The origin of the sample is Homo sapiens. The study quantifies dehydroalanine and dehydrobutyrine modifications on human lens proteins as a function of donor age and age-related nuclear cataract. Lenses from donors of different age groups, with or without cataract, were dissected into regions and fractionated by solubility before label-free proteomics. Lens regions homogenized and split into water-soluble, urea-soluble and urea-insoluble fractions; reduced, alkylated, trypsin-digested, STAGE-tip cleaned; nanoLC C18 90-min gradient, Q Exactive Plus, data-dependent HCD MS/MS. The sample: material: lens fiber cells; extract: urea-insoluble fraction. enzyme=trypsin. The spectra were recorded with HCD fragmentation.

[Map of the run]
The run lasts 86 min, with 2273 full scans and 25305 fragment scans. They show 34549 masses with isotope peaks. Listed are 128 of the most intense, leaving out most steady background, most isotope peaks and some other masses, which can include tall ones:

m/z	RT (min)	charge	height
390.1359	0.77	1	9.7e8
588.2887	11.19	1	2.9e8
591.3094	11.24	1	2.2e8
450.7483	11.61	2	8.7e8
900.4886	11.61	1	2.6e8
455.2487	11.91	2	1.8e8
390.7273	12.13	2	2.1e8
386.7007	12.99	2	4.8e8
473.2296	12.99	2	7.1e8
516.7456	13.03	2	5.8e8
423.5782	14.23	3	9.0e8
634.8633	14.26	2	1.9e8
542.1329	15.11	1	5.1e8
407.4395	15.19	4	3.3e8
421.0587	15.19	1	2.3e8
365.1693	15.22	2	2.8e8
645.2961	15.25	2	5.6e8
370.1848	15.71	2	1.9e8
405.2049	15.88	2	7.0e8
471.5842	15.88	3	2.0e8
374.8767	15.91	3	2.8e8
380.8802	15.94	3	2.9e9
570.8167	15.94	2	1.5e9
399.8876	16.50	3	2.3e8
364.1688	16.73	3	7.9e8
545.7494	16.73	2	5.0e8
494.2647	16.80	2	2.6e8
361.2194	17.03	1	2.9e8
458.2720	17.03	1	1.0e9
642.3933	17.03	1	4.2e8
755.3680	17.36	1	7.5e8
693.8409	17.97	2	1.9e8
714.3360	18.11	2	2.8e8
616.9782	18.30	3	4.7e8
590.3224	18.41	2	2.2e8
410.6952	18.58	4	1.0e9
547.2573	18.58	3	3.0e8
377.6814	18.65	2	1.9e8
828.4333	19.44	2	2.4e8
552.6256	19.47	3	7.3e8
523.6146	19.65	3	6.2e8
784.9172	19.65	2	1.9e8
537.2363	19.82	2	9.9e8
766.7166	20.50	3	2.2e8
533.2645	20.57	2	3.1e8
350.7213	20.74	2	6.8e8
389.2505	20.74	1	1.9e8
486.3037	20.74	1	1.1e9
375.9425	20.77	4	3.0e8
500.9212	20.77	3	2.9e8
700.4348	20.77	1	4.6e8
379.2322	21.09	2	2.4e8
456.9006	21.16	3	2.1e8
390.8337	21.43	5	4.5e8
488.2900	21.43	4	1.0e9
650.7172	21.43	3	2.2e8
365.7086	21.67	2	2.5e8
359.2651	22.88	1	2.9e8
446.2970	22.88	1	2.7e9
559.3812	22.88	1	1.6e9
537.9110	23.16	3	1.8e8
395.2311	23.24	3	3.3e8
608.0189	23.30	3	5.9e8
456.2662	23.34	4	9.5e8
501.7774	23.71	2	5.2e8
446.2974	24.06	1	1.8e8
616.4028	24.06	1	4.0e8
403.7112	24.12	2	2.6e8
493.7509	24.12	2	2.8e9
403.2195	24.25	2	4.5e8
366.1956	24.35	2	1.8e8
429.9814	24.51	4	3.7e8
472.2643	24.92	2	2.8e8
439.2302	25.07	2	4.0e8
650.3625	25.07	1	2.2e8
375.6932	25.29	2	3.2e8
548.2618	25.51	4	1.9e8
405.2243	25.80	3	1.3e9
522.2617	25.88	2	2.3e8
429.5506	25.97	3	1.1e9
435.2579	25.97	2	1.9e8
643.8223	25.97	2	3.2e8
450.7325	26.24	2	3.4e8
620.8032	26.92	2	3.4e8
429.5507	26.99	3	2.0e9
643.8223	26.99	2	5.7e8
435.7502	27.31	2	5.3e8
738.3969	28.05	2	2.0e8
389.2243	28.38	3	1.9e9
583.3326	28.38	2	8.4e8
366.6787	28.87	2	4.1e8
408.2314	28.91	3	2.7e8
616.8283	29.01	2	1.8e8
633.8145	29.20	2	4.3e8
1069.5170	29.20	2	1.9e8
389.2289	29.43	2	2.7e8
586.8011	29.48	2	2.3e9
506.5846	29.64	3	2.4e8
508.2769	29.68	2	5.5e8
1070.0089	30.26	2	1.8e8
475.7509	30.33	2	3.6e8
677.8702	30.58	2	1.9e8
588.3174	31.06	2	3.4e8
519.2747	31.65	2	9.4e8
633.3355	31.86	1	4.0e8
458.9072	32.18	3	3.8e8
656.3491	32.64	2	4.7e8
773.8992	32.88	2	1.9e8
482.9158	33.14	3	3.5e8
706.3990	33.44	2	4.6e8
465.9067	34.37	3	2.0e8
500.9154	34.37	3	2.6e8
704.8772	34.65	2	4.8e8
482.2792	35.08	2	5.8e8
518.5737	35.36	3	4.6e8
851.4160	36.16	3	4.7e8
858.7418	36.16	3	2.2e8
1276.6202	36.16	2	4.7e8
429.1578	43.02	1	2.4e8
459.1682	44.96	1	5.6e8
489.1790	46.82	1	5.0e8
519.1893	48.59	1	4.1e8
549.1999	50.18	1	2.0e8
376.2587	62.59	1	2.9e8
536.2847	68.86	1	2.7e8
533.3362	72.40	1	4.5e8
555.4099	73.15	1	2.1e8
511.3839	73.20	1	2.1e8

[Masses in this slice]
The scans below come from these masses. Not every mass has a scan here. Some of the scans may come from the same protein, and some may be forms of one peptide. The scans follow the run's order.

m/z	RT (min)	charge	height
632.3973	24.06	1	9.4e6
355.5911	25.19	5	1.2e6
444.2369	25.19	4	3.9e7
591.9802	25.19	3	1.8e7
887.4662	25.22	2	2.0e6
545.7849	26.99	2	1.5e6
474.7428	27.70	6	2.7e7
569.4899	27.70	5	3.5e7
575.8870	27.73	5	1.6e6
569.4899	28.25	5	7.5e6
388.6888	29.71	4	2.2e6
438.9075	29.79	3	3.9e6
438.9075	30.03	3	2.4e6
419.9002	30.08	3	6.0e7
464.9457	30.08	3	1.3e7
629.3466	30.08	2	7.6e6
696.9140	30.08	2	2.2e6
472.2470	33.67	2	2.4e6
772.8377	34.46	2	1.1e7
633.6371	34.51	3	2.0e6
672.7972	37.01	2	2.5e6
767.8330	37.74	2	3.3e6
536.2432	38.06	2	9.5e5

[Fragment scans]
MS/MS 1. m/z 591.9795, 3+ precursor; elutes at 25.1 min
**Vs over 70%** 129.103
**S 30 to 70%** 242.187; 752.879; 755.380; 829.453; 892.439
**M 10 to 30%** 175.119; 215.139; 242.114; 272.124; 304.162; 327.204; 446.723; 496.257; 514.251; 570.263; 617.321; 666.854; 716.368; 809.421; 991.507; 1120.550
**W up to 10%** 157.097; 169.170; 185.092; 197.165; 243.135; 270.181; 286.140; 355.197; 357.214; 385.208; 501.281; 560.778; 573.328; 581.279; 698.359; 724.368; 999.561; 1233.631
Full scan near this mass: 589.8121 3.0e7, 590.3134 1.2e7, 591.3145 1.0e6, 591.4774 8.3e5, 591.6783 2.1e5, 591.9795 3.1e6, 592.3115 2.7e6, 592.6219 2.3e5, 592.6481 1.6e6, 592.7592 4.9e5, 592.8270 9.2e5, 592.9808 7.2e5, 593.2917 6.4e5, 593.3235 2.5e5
Interpretation: (cam)-VLGDVIEVHGKHEER
Probability: 0.85
Runners-up: none
Source protein: Alpha-crystallin B chain (CRYAB, P02511)
Ions assigned:
y1	175.12
y2	304.16
y4	570.26
y5	698.36
y6	755.38
y7	892.44
y7²⁺	446.72
y8	991.51
y8²⁺	496.26
y9	1120.55
y9²⁺	560.78
y10	1233.63
y10²⁺	617.32
y11²⁺	666.85
y12²⁺	724.37
y13²⁺	752.88
y14²⁺	809.42
b1	157.10
b2	270.18
b3	327.20
a1	129.10
a2	242.19
internal-IE-CO	215.14
internal-IE	243.14
internal-GDV	272.12
internal-LGD	286.14
internal-LGDV	385.21

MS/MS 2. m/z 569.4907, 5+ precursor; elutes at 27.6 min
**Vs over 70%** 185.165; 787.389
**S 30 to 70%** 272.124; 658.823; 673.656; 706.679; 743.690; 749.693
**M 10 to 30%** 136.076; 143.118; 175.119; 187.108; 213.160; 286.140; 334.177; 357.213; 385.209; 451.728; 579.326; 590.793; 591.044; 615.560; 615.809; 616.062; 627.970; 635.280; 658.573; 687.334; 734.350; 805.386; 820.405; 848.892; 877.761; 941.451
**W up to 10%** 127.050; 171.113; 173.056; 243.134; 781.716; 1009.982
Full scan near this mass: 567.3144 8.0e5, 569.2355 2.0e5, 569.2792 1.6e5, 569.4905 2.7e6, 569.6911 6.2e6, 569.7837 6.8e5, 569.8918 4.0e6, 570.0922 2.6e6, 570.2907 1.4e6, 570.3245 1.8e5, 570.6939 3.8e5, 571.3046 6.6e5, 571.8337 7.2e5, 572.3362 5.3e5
Interpretation: VLGDVIEVHGKH(cam)EERQDEHGFISR
Probability: 0.20
Runners-up: VLGDVIEVHGKHEERQDEH(cam)GFISR [0.10]
Source protein: Alpha-crystallin B chain (CRYAB, P02511), if the peptide is right
Ions assigned, taking the likeliest candidate:
y1	175.12
y5	579.33
y11²⁺	687.33
y13²⁺	848.89
y15²⁺	941.45
y15³⁺	627.97
y16²⁺	1009.98
y16³⁺	673.66
y17³⁺	706.68
y18³⁺	749.69
y19³⁺	787.39
y20³⁺	820.41
y22³⁺	877.76
b2	213.16
b4	385.21
a2	185.17
a4	357.21
internal-LG-CO	143.12
internal-LG	171.11
internal-GD	173.06
internal-IE	243.13
internal-GDV	272.12
internal-LGD	286.14

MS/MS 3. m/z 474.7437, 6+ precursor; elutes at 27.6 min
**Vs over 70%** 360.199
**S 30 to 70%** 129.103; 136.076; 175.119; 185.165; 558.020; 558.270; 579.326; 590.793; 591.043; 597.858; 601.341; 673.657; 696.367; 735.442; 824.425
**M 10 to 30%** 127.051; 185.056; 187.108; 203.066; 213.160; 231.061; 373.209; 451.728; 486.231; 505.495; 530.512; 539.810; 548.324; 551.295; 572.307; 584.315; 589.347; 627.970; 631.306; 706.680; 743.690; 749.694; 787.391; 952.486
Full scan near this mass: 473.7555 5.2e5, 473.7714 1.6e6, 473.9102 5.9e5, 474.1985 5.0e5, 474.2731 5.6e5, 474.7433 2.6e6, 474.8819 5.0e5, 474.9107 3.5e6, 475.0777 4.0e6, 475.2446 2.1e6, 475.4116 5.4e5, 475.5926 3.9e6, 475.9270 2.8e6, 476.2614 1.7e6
Interpretation: VLGDVIEVHGKHEERQDEH(cam)GFISR
Probability: 0.20
Runners-up: VLGDVIEVHGKH(cam)EERQDEHGFISR [0.05]; VLGDVIEVH(cam)GKHEERQDEHGFISR [0.05]
Source protein: Alpha-crystallin B chain (CRYAB, P02511), if the peptide is right
Ions assigned, taking the likeliest candidate:
y1	175.12
y5	579.33
y7²⁺	451.73
y15³⁺	627.97
y16³⁺	673.66
y17³⁺	706.68
y18³⁺	749.69
y19³⁺	787.39
b2	213.16
a2	185.17

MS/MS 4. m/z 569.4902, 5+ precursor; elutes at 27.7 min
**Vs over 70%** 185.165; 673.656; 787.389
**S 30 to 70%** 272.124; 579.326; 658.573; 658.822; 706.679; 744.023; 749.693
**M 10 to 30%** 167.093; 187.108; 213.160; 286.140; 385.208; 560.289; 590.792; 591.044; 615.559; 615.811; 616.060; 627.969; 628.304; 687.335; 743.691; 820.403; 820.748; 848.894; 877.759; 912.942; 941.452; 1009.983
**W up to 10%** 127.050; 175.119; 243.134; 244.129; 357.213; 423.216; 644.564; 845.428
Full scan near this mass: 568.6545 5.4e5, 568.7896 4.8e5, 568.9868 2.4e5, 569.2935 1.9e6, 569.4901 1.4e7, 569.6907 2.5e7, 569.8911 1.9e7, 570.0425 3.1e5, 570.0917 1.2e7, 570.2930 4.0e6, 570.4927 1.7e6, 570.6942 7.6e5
Interpretation: VLGDVIEVHGKH(cam)EERQDEHGFISR
Probability: 0.55
Runners-up: VLGDVIEVHGKHE(cam)ERQDEHGFISR [0.10]
Source protein: Alpha-crystallin B chain (CRYAB, P02511), if the peptide is right
Ions assigned, taking the likeliest candidate:
y1	175.12
y5	579.33
y7	845.43
y7²⁺	423.22
y11²⁺	687.34
y13²⁺	848.89
y14²⁺	912.94
y15²⁺	941.45
y15³⁺	627.97
y16²⁺	1009.98
y16³⁺	673.66
y17³⁺	706.68
y18³⁺	749.69
y19³⁺	787.39
y22³⁺	877.76
b2	213.16
b4	385.21
a2	185.17
a4	357.21
internal-IE	243.13
internal-GDV	272.12
internal-LGD	286.14
y15³⁺+i	628.30

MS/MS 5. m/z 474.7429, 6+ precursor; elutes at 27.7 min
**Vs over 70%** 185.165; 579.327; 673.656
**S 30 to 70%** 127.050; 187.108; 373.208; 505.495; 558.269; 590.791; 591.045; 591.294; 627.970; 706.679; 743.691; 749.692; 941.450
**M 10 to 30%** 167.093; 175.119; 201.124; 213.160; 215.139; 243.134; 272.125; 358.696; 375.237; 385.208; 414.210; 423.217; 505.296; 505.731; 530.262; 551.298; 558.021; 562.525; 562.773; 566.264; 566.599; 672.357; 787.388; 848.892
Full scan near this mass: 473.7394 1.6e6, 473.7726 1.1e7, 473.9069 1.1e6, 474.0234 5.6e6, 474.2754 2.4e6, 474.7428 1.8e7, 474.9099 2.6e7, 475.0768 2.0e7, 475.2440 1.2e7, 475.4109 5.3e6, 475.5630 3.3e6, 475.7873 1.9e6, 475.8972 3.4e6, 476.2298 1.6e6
Interpretation: VLGDVIEVHGKH(cam)EERQDEHGFISR
Probability: 0.40
Runners-up: VLGDVIEVHGKHE(cam)ERQDEHGFISR [0.10]; VLGDVIEVHGKHEE(cam)RQDEHGFISR [0.10]; VLGDVIEVHGKHEERQD(cam)EHGFISR [0.05]
Source protein: Alpha-crystallin B chain (CRYAB, P02511), if the peptide is right
Ions assigned, taking the likeliest candidate:
y1	175.12
y3	375.24
y5	579.33
y6²⁺	358.70
y7²⁺	423.22
y13²⁺	848.89
y13³⁺	566.26
y15²⁺	941.45
y15³⁺	627.97
y16³⁺	673.66
y17³⁺	706.68
y18³⁺	749.69
y19³⁺	787.39
b2	213.16
b4	385.21
y7-H2O²⁺	414.21
a2	185.17
internal-IS	201.12
internal-IE-CO	215.14
internal-IE	243.13
internal-GDV	272.13
y13³⁺+i	566.60

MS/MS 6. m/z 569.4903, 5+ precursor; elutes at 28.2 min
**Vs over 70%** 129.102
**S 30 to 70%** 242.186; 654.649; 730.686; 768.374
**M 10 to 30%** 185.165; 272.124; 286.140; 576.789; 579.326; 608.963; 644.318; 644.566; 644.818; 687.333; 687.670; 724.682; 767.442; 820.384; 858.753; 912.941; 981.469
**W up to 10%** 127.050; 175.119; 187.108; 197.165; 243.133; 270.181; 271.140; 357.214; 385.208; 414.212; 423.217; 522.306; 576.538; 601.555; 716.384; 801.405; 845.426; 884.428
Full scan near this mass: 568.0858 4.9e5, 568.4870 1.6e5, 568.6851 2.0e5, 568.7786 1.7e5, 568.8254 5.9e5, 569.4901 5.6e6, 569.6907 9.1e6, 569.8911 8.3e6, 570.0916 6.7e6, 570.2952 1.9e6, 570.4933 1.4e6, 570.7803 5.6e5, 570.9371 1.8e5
Interpretation: VLGDVIE(cam)VHGKHEERQDEHGFISR
Probability: 0.25
Runners-up: (cam)-VLGDVIEVHGKHEERQDEHGFISR [0.10]; VLGDVIEVH(cam)GKHEERQDEHGFISR [0.10]
Source protein: Alpha-crystallin B chain (CRYAB, P02511), if the peptide is right
Ions assigned, taking the likeliest candidate:
y1	175.12
y4	522.31
y5	579.33
y6	716.38
y7	845.43
y7²⁺	423.22
y11²⁺	687.33
y13²⁺	820.38
y14²⁺	884.43
y15²⁺	912.94
y15³⁺	608.96
y16²⁺	981.47
y16³⁺	654.65
y17³⁺	687.67
y21³⁺	858.75
b3	270.18
b4	385.21
y7-H2O²⁺	414.21
a2	185.17
a3	242.19
a4	357.21
internal-GDV	272.12
internal-E(cam)V	286.14

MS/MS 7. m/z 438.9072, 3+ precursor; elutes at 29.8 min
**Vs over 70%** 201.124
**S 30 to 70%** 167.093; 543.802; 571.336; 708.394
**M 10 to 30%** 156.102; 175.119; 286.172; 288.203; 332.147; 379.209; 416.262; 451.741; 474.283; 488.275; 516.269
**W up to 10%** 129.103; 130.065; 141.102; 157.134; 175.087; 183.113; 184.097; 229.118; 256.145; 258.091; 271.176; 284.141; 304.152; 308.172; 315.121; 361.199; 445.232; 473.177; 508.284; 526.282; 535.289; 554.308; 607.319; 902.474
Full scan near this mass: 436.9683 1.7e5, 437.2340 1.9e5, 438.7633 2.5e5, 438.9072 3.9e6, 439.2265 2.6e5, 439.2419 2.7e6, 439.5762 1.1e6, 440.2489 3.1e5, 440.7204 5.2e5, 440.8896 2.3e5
Interpretation: DIAIH(cam)HPWIR
Probability: 0.90
Runners-up: none
Source protein: Alpha-crystallin B chain (CRYAB, P02511)
Ions assigned:
y1	175.12
y2	288.20
y3	474.28
y4	571.34
y4²⁺	286.17
y5	708.39
y6	902.47
y6²⁺	451.74
y7²⁺	508.28
y8²⁺	543.80
b2	229.12
b5	607.32
y2-NH3	271.18
y4-NH3	554.31
y8-NH3²⁺	535.29
a2	201.12
internal-PW-CO	256.15
internal-PW	284.14
internal-H(cam)H-CO	304.15
internal-IH(cam)	308.17
internal-H(cam)H	332.15
internal-AIH(cam)	379.21
internal-IH(cam)H	445.23
internal-AIH(cam)H	516.27

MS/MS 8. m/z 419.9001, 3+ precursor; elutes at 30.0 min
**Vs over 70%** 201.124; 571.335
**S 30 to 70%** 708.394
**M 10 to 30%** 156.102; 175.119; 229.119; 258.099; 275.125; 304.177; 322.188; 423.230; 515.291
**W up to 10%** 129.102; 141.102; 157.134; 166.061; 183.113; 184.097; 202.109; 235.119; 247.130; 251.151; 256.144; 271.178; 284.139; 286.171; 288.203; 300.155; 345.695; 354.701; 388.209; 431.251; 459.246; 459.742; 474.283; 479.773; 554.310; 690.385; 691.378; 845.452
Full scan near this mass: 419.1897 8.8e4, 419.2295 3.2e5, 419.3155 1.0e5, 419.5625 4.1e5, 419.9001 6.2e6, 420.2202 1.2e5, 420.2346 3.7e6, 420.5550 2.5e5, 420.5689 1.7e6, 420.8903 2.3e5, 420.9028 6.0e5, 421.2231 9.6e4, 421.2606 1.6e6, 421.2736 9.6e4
Relative to scan 7, the neutral mass is about 57.02 Da lighter. Recurring here: that scan's b2, y1, y2, y3, y4, y4²⁺ and y5. Shifted by that mass, divided by the ion's charge: scan 7's y6 to 845.45, y6²⁺ to 423.23, y7²⁺ to 479.77, y8²⁺ to 515.29.
Interpretation: DIAIHHPWIR
Probability: 0.99
Runners-up: none
Source protein: Alpha-crystallin B chain (CRYAB, P02511)
Ions assigned:
y1	175.12
y2	288.20
y3	474.28
y4	571.34
y4²⁺	286.17
y5	708.39
y5²⁺	354.70
y6	845.45
y6²⁺	423.23
y7²⁺	479.77
y8²⁺	515.29
b2	229.12
b3	300.16
y2-NH3	271.18
y4-NH3	554.31
a2	201.12
internal-HP	235.12
internal-HH-CO	247.13
internal-IH	251.15
internal-PW-CO	256.14
internal-HH	275.13
internal-PW	284.14
internal-AIH	322.19
internal-IHH	388.21
internal-AIHH	459.25

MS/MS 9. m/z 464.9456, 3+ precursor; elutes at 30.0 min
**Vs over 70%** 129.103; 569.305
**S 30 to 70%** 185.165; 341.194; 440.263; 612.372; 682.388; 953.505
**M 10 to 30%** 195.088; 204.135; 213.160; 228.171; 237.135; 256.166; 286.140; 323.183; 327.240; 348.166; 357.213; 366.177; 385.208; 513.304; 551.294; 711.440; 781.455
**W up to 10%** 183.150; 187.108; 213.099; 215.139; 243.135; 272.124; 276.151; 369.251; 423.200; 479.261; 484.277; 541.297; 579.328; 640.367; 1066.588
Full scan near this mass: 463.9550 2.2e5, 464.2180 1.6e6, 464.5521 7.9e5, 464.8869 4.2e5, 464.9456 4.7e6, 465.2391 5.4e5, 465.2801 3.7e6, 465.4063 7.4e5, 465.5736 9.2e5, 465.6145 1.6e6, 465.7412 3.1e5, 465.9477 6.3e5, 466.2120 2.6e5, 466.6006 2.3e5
Interpretation: VKVLGDVIEVHGK
Probability: 0.99
Runners-up: none
Source protein: Alpha-crystallin B chain (CRYAB, P02511)
Ions assigned:
y2	204.14
y3	341.19
y4	440.26
y5	569.31
y6	682.39
y7	781.46
y9	953.51
y10	1066.59
b2	228.17
b3	327.24
b6	612.37
b7	711.44
y1-H2O	129.10
y2-NH3	187.11
y3-H2O	323.18
y5-H2O	551.29
y5-H2O²⁺	276.15
internal-VL-CO	185.17
internal-HG	195.09
internal-VL	213.16
internal-IE-CO	215.14
internal-VH	237.14
internal-IE	243.14
internal-GDV	272.12
internal-LGD	286.14
internal-EVH-H2O	348.17
internal-EVH	366.18
internal-VLGD	385.21
internal-EVHG	423.20
internal-IEVH	479.26

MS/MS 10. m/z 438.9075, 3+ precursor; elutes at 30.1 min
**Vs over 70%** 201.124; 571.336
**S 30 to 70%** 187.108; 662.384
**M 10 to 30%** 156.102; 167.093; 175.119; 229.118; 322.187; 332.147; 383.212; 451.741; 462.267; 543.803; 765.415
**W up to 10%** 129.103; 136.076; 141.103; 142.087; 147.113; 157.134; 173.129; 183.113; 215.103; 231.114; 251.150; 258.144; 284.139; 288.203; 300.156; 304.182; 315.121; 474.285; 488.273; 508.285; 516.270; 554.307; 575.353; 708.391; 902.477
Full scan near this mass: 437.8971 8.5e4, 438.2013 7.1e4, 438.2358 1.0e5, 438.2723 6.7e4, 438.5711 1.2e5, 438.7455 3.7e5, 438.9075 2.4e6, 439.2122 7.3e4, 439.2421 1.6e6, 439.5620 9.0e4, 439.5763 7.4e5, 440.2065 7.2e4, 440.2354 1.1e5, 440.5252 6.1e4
The same precursor as scan 7 and at about the same time. A modification may sit on another residue here, which would move the fragments between the two sites. Recurring here: that scan's y1, y2, y3, y4, y6, y6²⁺, y7²⁺ and y8²⁺.
Interpretation: DIAIHH(cam)PWIR
Probability: 0.75
Runners-up: none
Source protein: Alpha-crystallin B chain (CRYAB, P02511), if the peptide is right
Ions assigned:
y1	175.12
y2	288.20
y3	474.29
y4	571.34
y5	765.42
y5²⁺	383.21
y6	902.48
y6²⁺	451.74
y7²⁺	508.29
y8²⁺	543.80
b2	229.12
b3	300.16
y4-NH3	554.31
a2	201.12
internal-IH	251.15
internal-PW	284.14
internal-AIH	322.19
internal-HH(cam)	332.15
internal-AIHH(cam)	516.27

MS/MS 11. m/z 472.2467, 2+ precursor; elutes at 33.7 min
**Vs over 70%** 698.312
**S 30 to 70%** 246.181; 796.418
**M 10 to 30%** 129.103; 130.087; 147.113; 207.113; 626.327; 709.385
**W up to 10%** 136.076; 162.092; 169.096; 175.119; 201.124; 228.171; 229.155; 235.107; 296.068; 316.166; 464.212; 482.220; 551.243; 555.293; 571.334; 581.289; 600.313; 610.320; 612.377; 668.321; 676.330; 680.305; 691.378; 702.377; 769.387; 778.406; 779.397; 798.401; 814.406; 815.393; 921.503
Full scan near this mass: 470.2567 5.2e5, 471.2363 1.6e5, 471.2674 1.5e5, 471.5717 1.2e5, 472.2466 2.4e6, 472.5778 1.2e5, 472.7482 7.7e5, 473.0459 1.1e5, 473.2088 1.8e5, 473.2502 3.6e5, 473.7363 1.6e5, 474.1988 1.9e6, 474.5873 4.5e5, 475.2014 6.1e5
Interpretation: FSVNLDVK with a sodium ion in place of a proton (+21.982 Da); the site is not settled
Probability: 0.90
Runners-up: none
Source protein: Alpha-crystallin B chain (CRYAB, P02511)
Ions assigned:
y1	147.11
y2	246.18
y5	610.32
y6	709.39
y7	796.42
b2	235.11
b6	698.31
y1-H2O	129.10
y1-NH3	130.09
y2-H2O	228.17
y2-NH3	229.16
y6-H2O	691.38
y7-H2O	778.41
y7-NH3	779.40
b3-H2O	316.17
b6-H2O	680.31
a2	207.11
internal-VNLD(na)	464.21

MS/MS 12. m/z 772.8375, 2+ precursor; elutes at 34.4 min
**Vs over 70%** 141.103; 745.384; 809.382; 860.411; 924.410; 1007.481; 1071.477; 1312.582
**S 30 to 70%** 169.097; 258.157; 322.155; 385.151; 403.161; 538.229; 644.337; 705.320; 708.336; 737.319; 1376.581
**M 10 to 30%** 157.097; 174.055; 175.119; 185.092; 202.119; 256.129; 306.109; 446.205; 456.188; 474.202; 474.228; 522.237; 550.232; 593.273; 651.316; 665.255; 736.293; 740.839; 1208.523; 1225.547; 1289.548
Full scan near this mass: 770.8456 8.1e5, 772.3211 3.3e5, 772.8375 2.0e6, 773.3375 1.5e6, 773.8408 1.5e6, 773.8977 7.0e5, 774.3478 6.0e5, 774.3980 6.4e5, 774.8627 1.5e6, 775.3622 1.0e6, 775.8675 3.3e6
Interpretation: APSW(diox)FDTGLSEM(ox)R
Probability: 0.90
Runners-up: none
Source protein: Alpha-crystallin B chain (CRYAB, P02511)
Ions assigned:
y1	175.12
y2	322.16
y4	538.23
y5	651.32
y6	708.34
y7	809.38
y8	924.41
y9	1071.48
y10	1289.55
y11	1376.58
y12²⁺	737.32
b2	169.10
b3	256.13
b4	474.20
b6	736.29
y2-CH4SO	258.16
y4-CH4SO	474.23
y6-CH4SO	644.34
y7-CH4SO	745.38
y8-CH4SO	860.41
y9-CH4SO	1007.48
y10-CH4SO	1225.55
y11-CH4SO	1312.58
y12-CH4SO²⁺	705.32
b4-H2O	456.19
a2	141.10
a4	446.21
parent-CH4SO²⁺	740.84
internal-PS-CO	157.10
internal-PS	185.09
internal-SW(diox)	306.11
internal-PSW(diox)-H2O	385.15
internal-PSW(diox)	403.16
internal-PSW(diox)F	550.23
internal-PSW(diox)FD	665.26

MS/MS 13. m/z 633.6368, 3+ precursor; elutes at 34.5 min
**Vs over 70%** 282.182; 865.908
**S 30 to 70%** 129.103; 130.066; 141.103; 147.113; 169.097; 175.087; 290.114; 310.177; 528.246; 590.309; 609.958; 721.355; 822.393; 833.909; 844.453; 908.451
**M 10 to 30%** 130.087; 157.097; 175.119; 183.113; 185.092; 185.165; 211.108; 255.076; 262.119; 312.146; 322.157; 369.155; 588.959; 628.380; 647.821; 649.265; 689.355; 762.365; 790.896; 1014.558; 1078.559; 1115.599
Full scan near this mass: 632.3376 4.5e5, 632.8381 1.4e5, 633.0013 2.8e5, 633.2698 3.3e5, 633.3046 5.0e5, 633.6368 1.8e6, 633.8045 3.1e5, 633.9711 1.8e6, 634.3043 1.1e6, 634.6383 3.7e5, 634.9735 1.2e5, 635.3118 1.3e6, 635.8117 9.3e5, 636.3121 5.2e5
Interpretation: APSW(ox)FDTGLSEM(ox)RLEK
Probability: 0.90
Runners-up: none
Source protein: Alpha-crystallin B chain (CRYAB, P02511)
Ions assigned:
y1	147.11
y7	908.45
y9	1078.56
y10²⁺	590.31
y11²⁺	647.82
y12²⁺	721.36
y13²⁺	822.39
y14²⁺	865.91
y15³⁺	609.96
b2	169.10
y1-H2O	129.10
y1-NH3	130.09
y5-CH4SO	628.38
y7-CH4SO	844.45
y9-CH4SO	1014.56
y12-CH4SO²⁺	689.36
y14-CH4SO²⁺	833.91
a2	141.10
internal-PSW(ox)FD	649.27

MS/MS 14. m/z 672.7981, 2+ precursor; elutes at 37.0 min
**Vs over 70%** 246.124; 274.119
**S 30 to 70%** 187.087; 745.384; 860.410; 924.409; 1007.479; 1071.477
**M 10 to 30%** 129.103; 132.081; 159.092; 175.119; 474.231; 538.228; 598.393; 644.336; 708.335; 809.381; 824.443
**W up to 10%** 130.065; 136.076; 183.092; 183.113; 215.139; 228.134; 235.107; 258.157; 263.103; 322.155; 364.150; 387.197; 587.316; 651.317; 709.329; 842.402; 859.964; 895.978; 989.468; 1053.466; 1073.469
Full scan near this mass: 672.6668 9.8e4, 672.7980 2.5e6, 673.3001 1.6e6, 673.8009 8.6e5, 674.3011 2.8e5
Relative to scan 12, this peptide measures about 200.08 Da lighter. The peaks in common include scan 12's y1, y2, y4, y5, y6, y7, y8 and y9. Shifted by that mass: scan 12's b4 to 274.12 (b2 here).
Interpretation: SWFDTGLSEM(ox)R
Probability: 0.99
Runners-up: none
Source protein: Alpha-crystallin B chain (CRYAB, P02511)
Ions assigned:
y1	175.12
y2	322.16
y4	538.23
y5	651.32
y6	708.34
y7	809.38
y8	924.41
y9	1071.48
b2	274.12
y2-CH4SO	258.16
y3-CH4SO	387.20
y4-CH4SO	474.23
y5-CH4SO	587.32
y6-CH4SO	644.34
y7-CH4SO	745.38
y8-CH4SO	860.41
y9-CH4SO	1007.48
y9-H2O	1053.47
a2	246.12
internal-FD-CO	235.11
internal-FD	263.10
internal-FDT	364.15
W immonium	159.09

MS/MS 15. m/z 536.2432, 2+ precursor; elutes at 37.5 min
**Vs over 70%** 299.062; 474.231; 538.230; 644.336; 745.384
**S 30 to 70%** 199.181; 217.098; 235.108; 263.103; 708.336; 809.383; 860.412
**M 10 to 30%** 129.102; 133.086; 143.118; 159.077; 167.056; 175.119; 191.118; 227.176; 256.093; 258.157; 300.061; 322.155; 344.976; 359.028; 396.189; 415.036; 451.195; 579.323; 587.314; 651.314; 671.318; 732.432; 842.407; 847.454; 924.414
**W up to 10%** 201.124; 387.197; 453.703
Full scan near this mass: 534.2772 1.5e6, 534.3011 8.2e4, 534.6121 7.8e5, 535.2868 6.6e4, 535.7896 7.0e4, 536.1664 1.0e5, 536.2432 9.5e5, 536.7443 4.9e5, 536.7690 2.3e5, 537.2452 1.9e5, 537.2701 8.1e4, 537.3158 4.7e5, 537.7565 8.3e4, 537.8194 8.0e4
Compared with scan 14, the neutral mass is about 273.11 Da lighter. Shared peaks include that scan's y1, y2, y4, y5, y6, y7 and y8.
Interpretation: FDTGLSEM(ox)R
Probability: 0.99
Runners-up: none
Source protein: Alpha-crystallin B chain (CRYAB, P02511)
Ions assigned:
y1	175.12
y2	322.16
y3	451.20
y4	538.23
y5	651.31
y6	708.34
y7	809.38
y8	924.41
b2	263.10
y2-CH4SO	258.16
y3-CH4SO	387.20
y4-CH4SO	474.23
y5-CH4SO	587.31
y6-CH4SO	644.34
y7-CH4SO	745.38
y7-H2O²⁺	396.19
y8-CH4SO	860.41
y8-H2O²⁺	453.70
a2	235.11

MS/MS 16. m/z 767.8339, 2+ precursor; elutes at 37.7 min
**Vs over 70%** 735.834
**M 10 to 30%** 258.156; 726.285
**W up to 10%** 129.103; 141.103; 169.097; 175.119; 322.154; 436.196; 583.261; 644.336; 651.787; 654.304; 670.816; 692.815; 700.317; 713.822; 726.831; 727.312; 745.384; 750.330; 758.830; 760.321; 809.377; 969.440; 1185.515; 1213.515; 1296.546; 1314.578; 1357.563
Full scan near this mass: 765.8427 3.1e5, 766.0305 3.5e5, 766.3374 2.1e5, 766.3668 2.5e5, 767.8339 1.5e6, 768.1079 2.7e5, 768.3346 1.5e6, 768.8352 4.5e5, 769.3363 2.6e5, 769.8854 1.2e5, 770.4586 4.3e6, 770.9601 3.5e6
Interpretation: APSWFDTGLSEM(ox)R with a sodium ion in place of a proton (+21.982 Da) (unlocalised)
Probability: 0.30
Runners-up: none
Source protein: Alpha-crystallin B chain (CRYAB, P02511), if the peptide is right
Ions assigned:
y1	175.12
y2	322.15
y7	809.38
b2	169.10
b6	726.29
b11	1213.52
y2-CH4SO	258.16
y6-CH4SO	644.34
y7-CH4SO	745.38
b12-CH4SO	1296.55
a2	141.10
a11	1185.52
parent-CH4SO²⁺	735.83
parent-H2O²⁺	758.83

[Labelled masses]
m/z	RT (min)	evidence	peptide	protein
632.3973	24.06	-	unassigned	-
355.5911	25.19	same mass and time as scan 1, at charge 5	(cam)-VLGDVIEVHGKHEER	CRYAB
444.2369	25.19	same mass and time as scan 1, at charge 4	(cam)-VLGDVIEVHGKHEER	CRYAB
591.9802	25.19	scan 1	(cam)-VLGDVIEVHGKHEER	CRYAB
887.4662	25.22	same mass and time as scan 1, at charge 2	(cam)-VLGDVIEVHGKHEER	CRYAB
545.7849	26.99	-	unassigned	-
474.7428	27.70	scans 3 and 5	VLGDVIEVHGKH(cam)EERQDEHGFISR (only a guess)	CRYAB, if the peptide is right
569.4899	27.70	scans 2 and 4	VLGDVIEVHGKH(cam)EERQDEHGFISR (uncertain)	CRYAB, if the peptide is right
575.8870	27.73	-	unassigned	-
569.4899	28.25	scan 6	VLGDVIE(cam)VHGKHEERQDEHGFISR (only a guess)	CRYAB, if the peptide is right
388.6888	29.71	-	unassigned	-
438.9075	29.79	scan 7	DIAIH(cam)HPWIR	CRYAB
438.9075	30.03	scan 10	DIAIHH(cam)PWIR (uncertain)	CRYAB, if the peptide is right
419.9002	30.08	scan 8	DIAIHHPWIR	CRYAB
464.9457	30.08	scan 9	VKVLGDVIEVHGK	CRYAB
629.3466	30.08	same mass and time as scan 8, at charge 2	DIAIHHPWIR	CRYAB
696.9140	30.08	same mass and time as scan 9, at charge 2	VKVLGDVIEVHGK	CRYAB
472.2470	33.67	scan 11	FSVNLDVK plus a sodium ion in place of a proton (+21.982 Da), site not determined	CRYAB
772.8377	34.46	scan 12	APSW(diox)FDTGLSEM(ox)R	CRYAB
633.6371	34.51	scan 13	APSW(ox)FDTGLSEM(ox)RLEK	CRYAB
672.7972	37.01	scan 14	SWFDTGLSEM(ox)R	CRYAB
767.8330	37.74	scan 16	APSWFDTGLSEM(ox)R with a sodium ion in place of a proton (+21.982 Da); the site is not settled (only a guess)	CRYAB, if the peptide is right
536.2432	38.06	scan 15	FDTGLSEM(ox)R	CRYAB

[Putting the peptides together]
- Scans 1, 7, 8, 9, 11, 12, 13, 14 and 15: 8 peptides of Alpha-crystallin B chain (CRYAB, P02511). These scans cover residues 2-11, 57-72, 75-82 and 91-107 of its 175 residues. Scans 2, 3, 4, 5, 6, 10 and 16 may belong here too.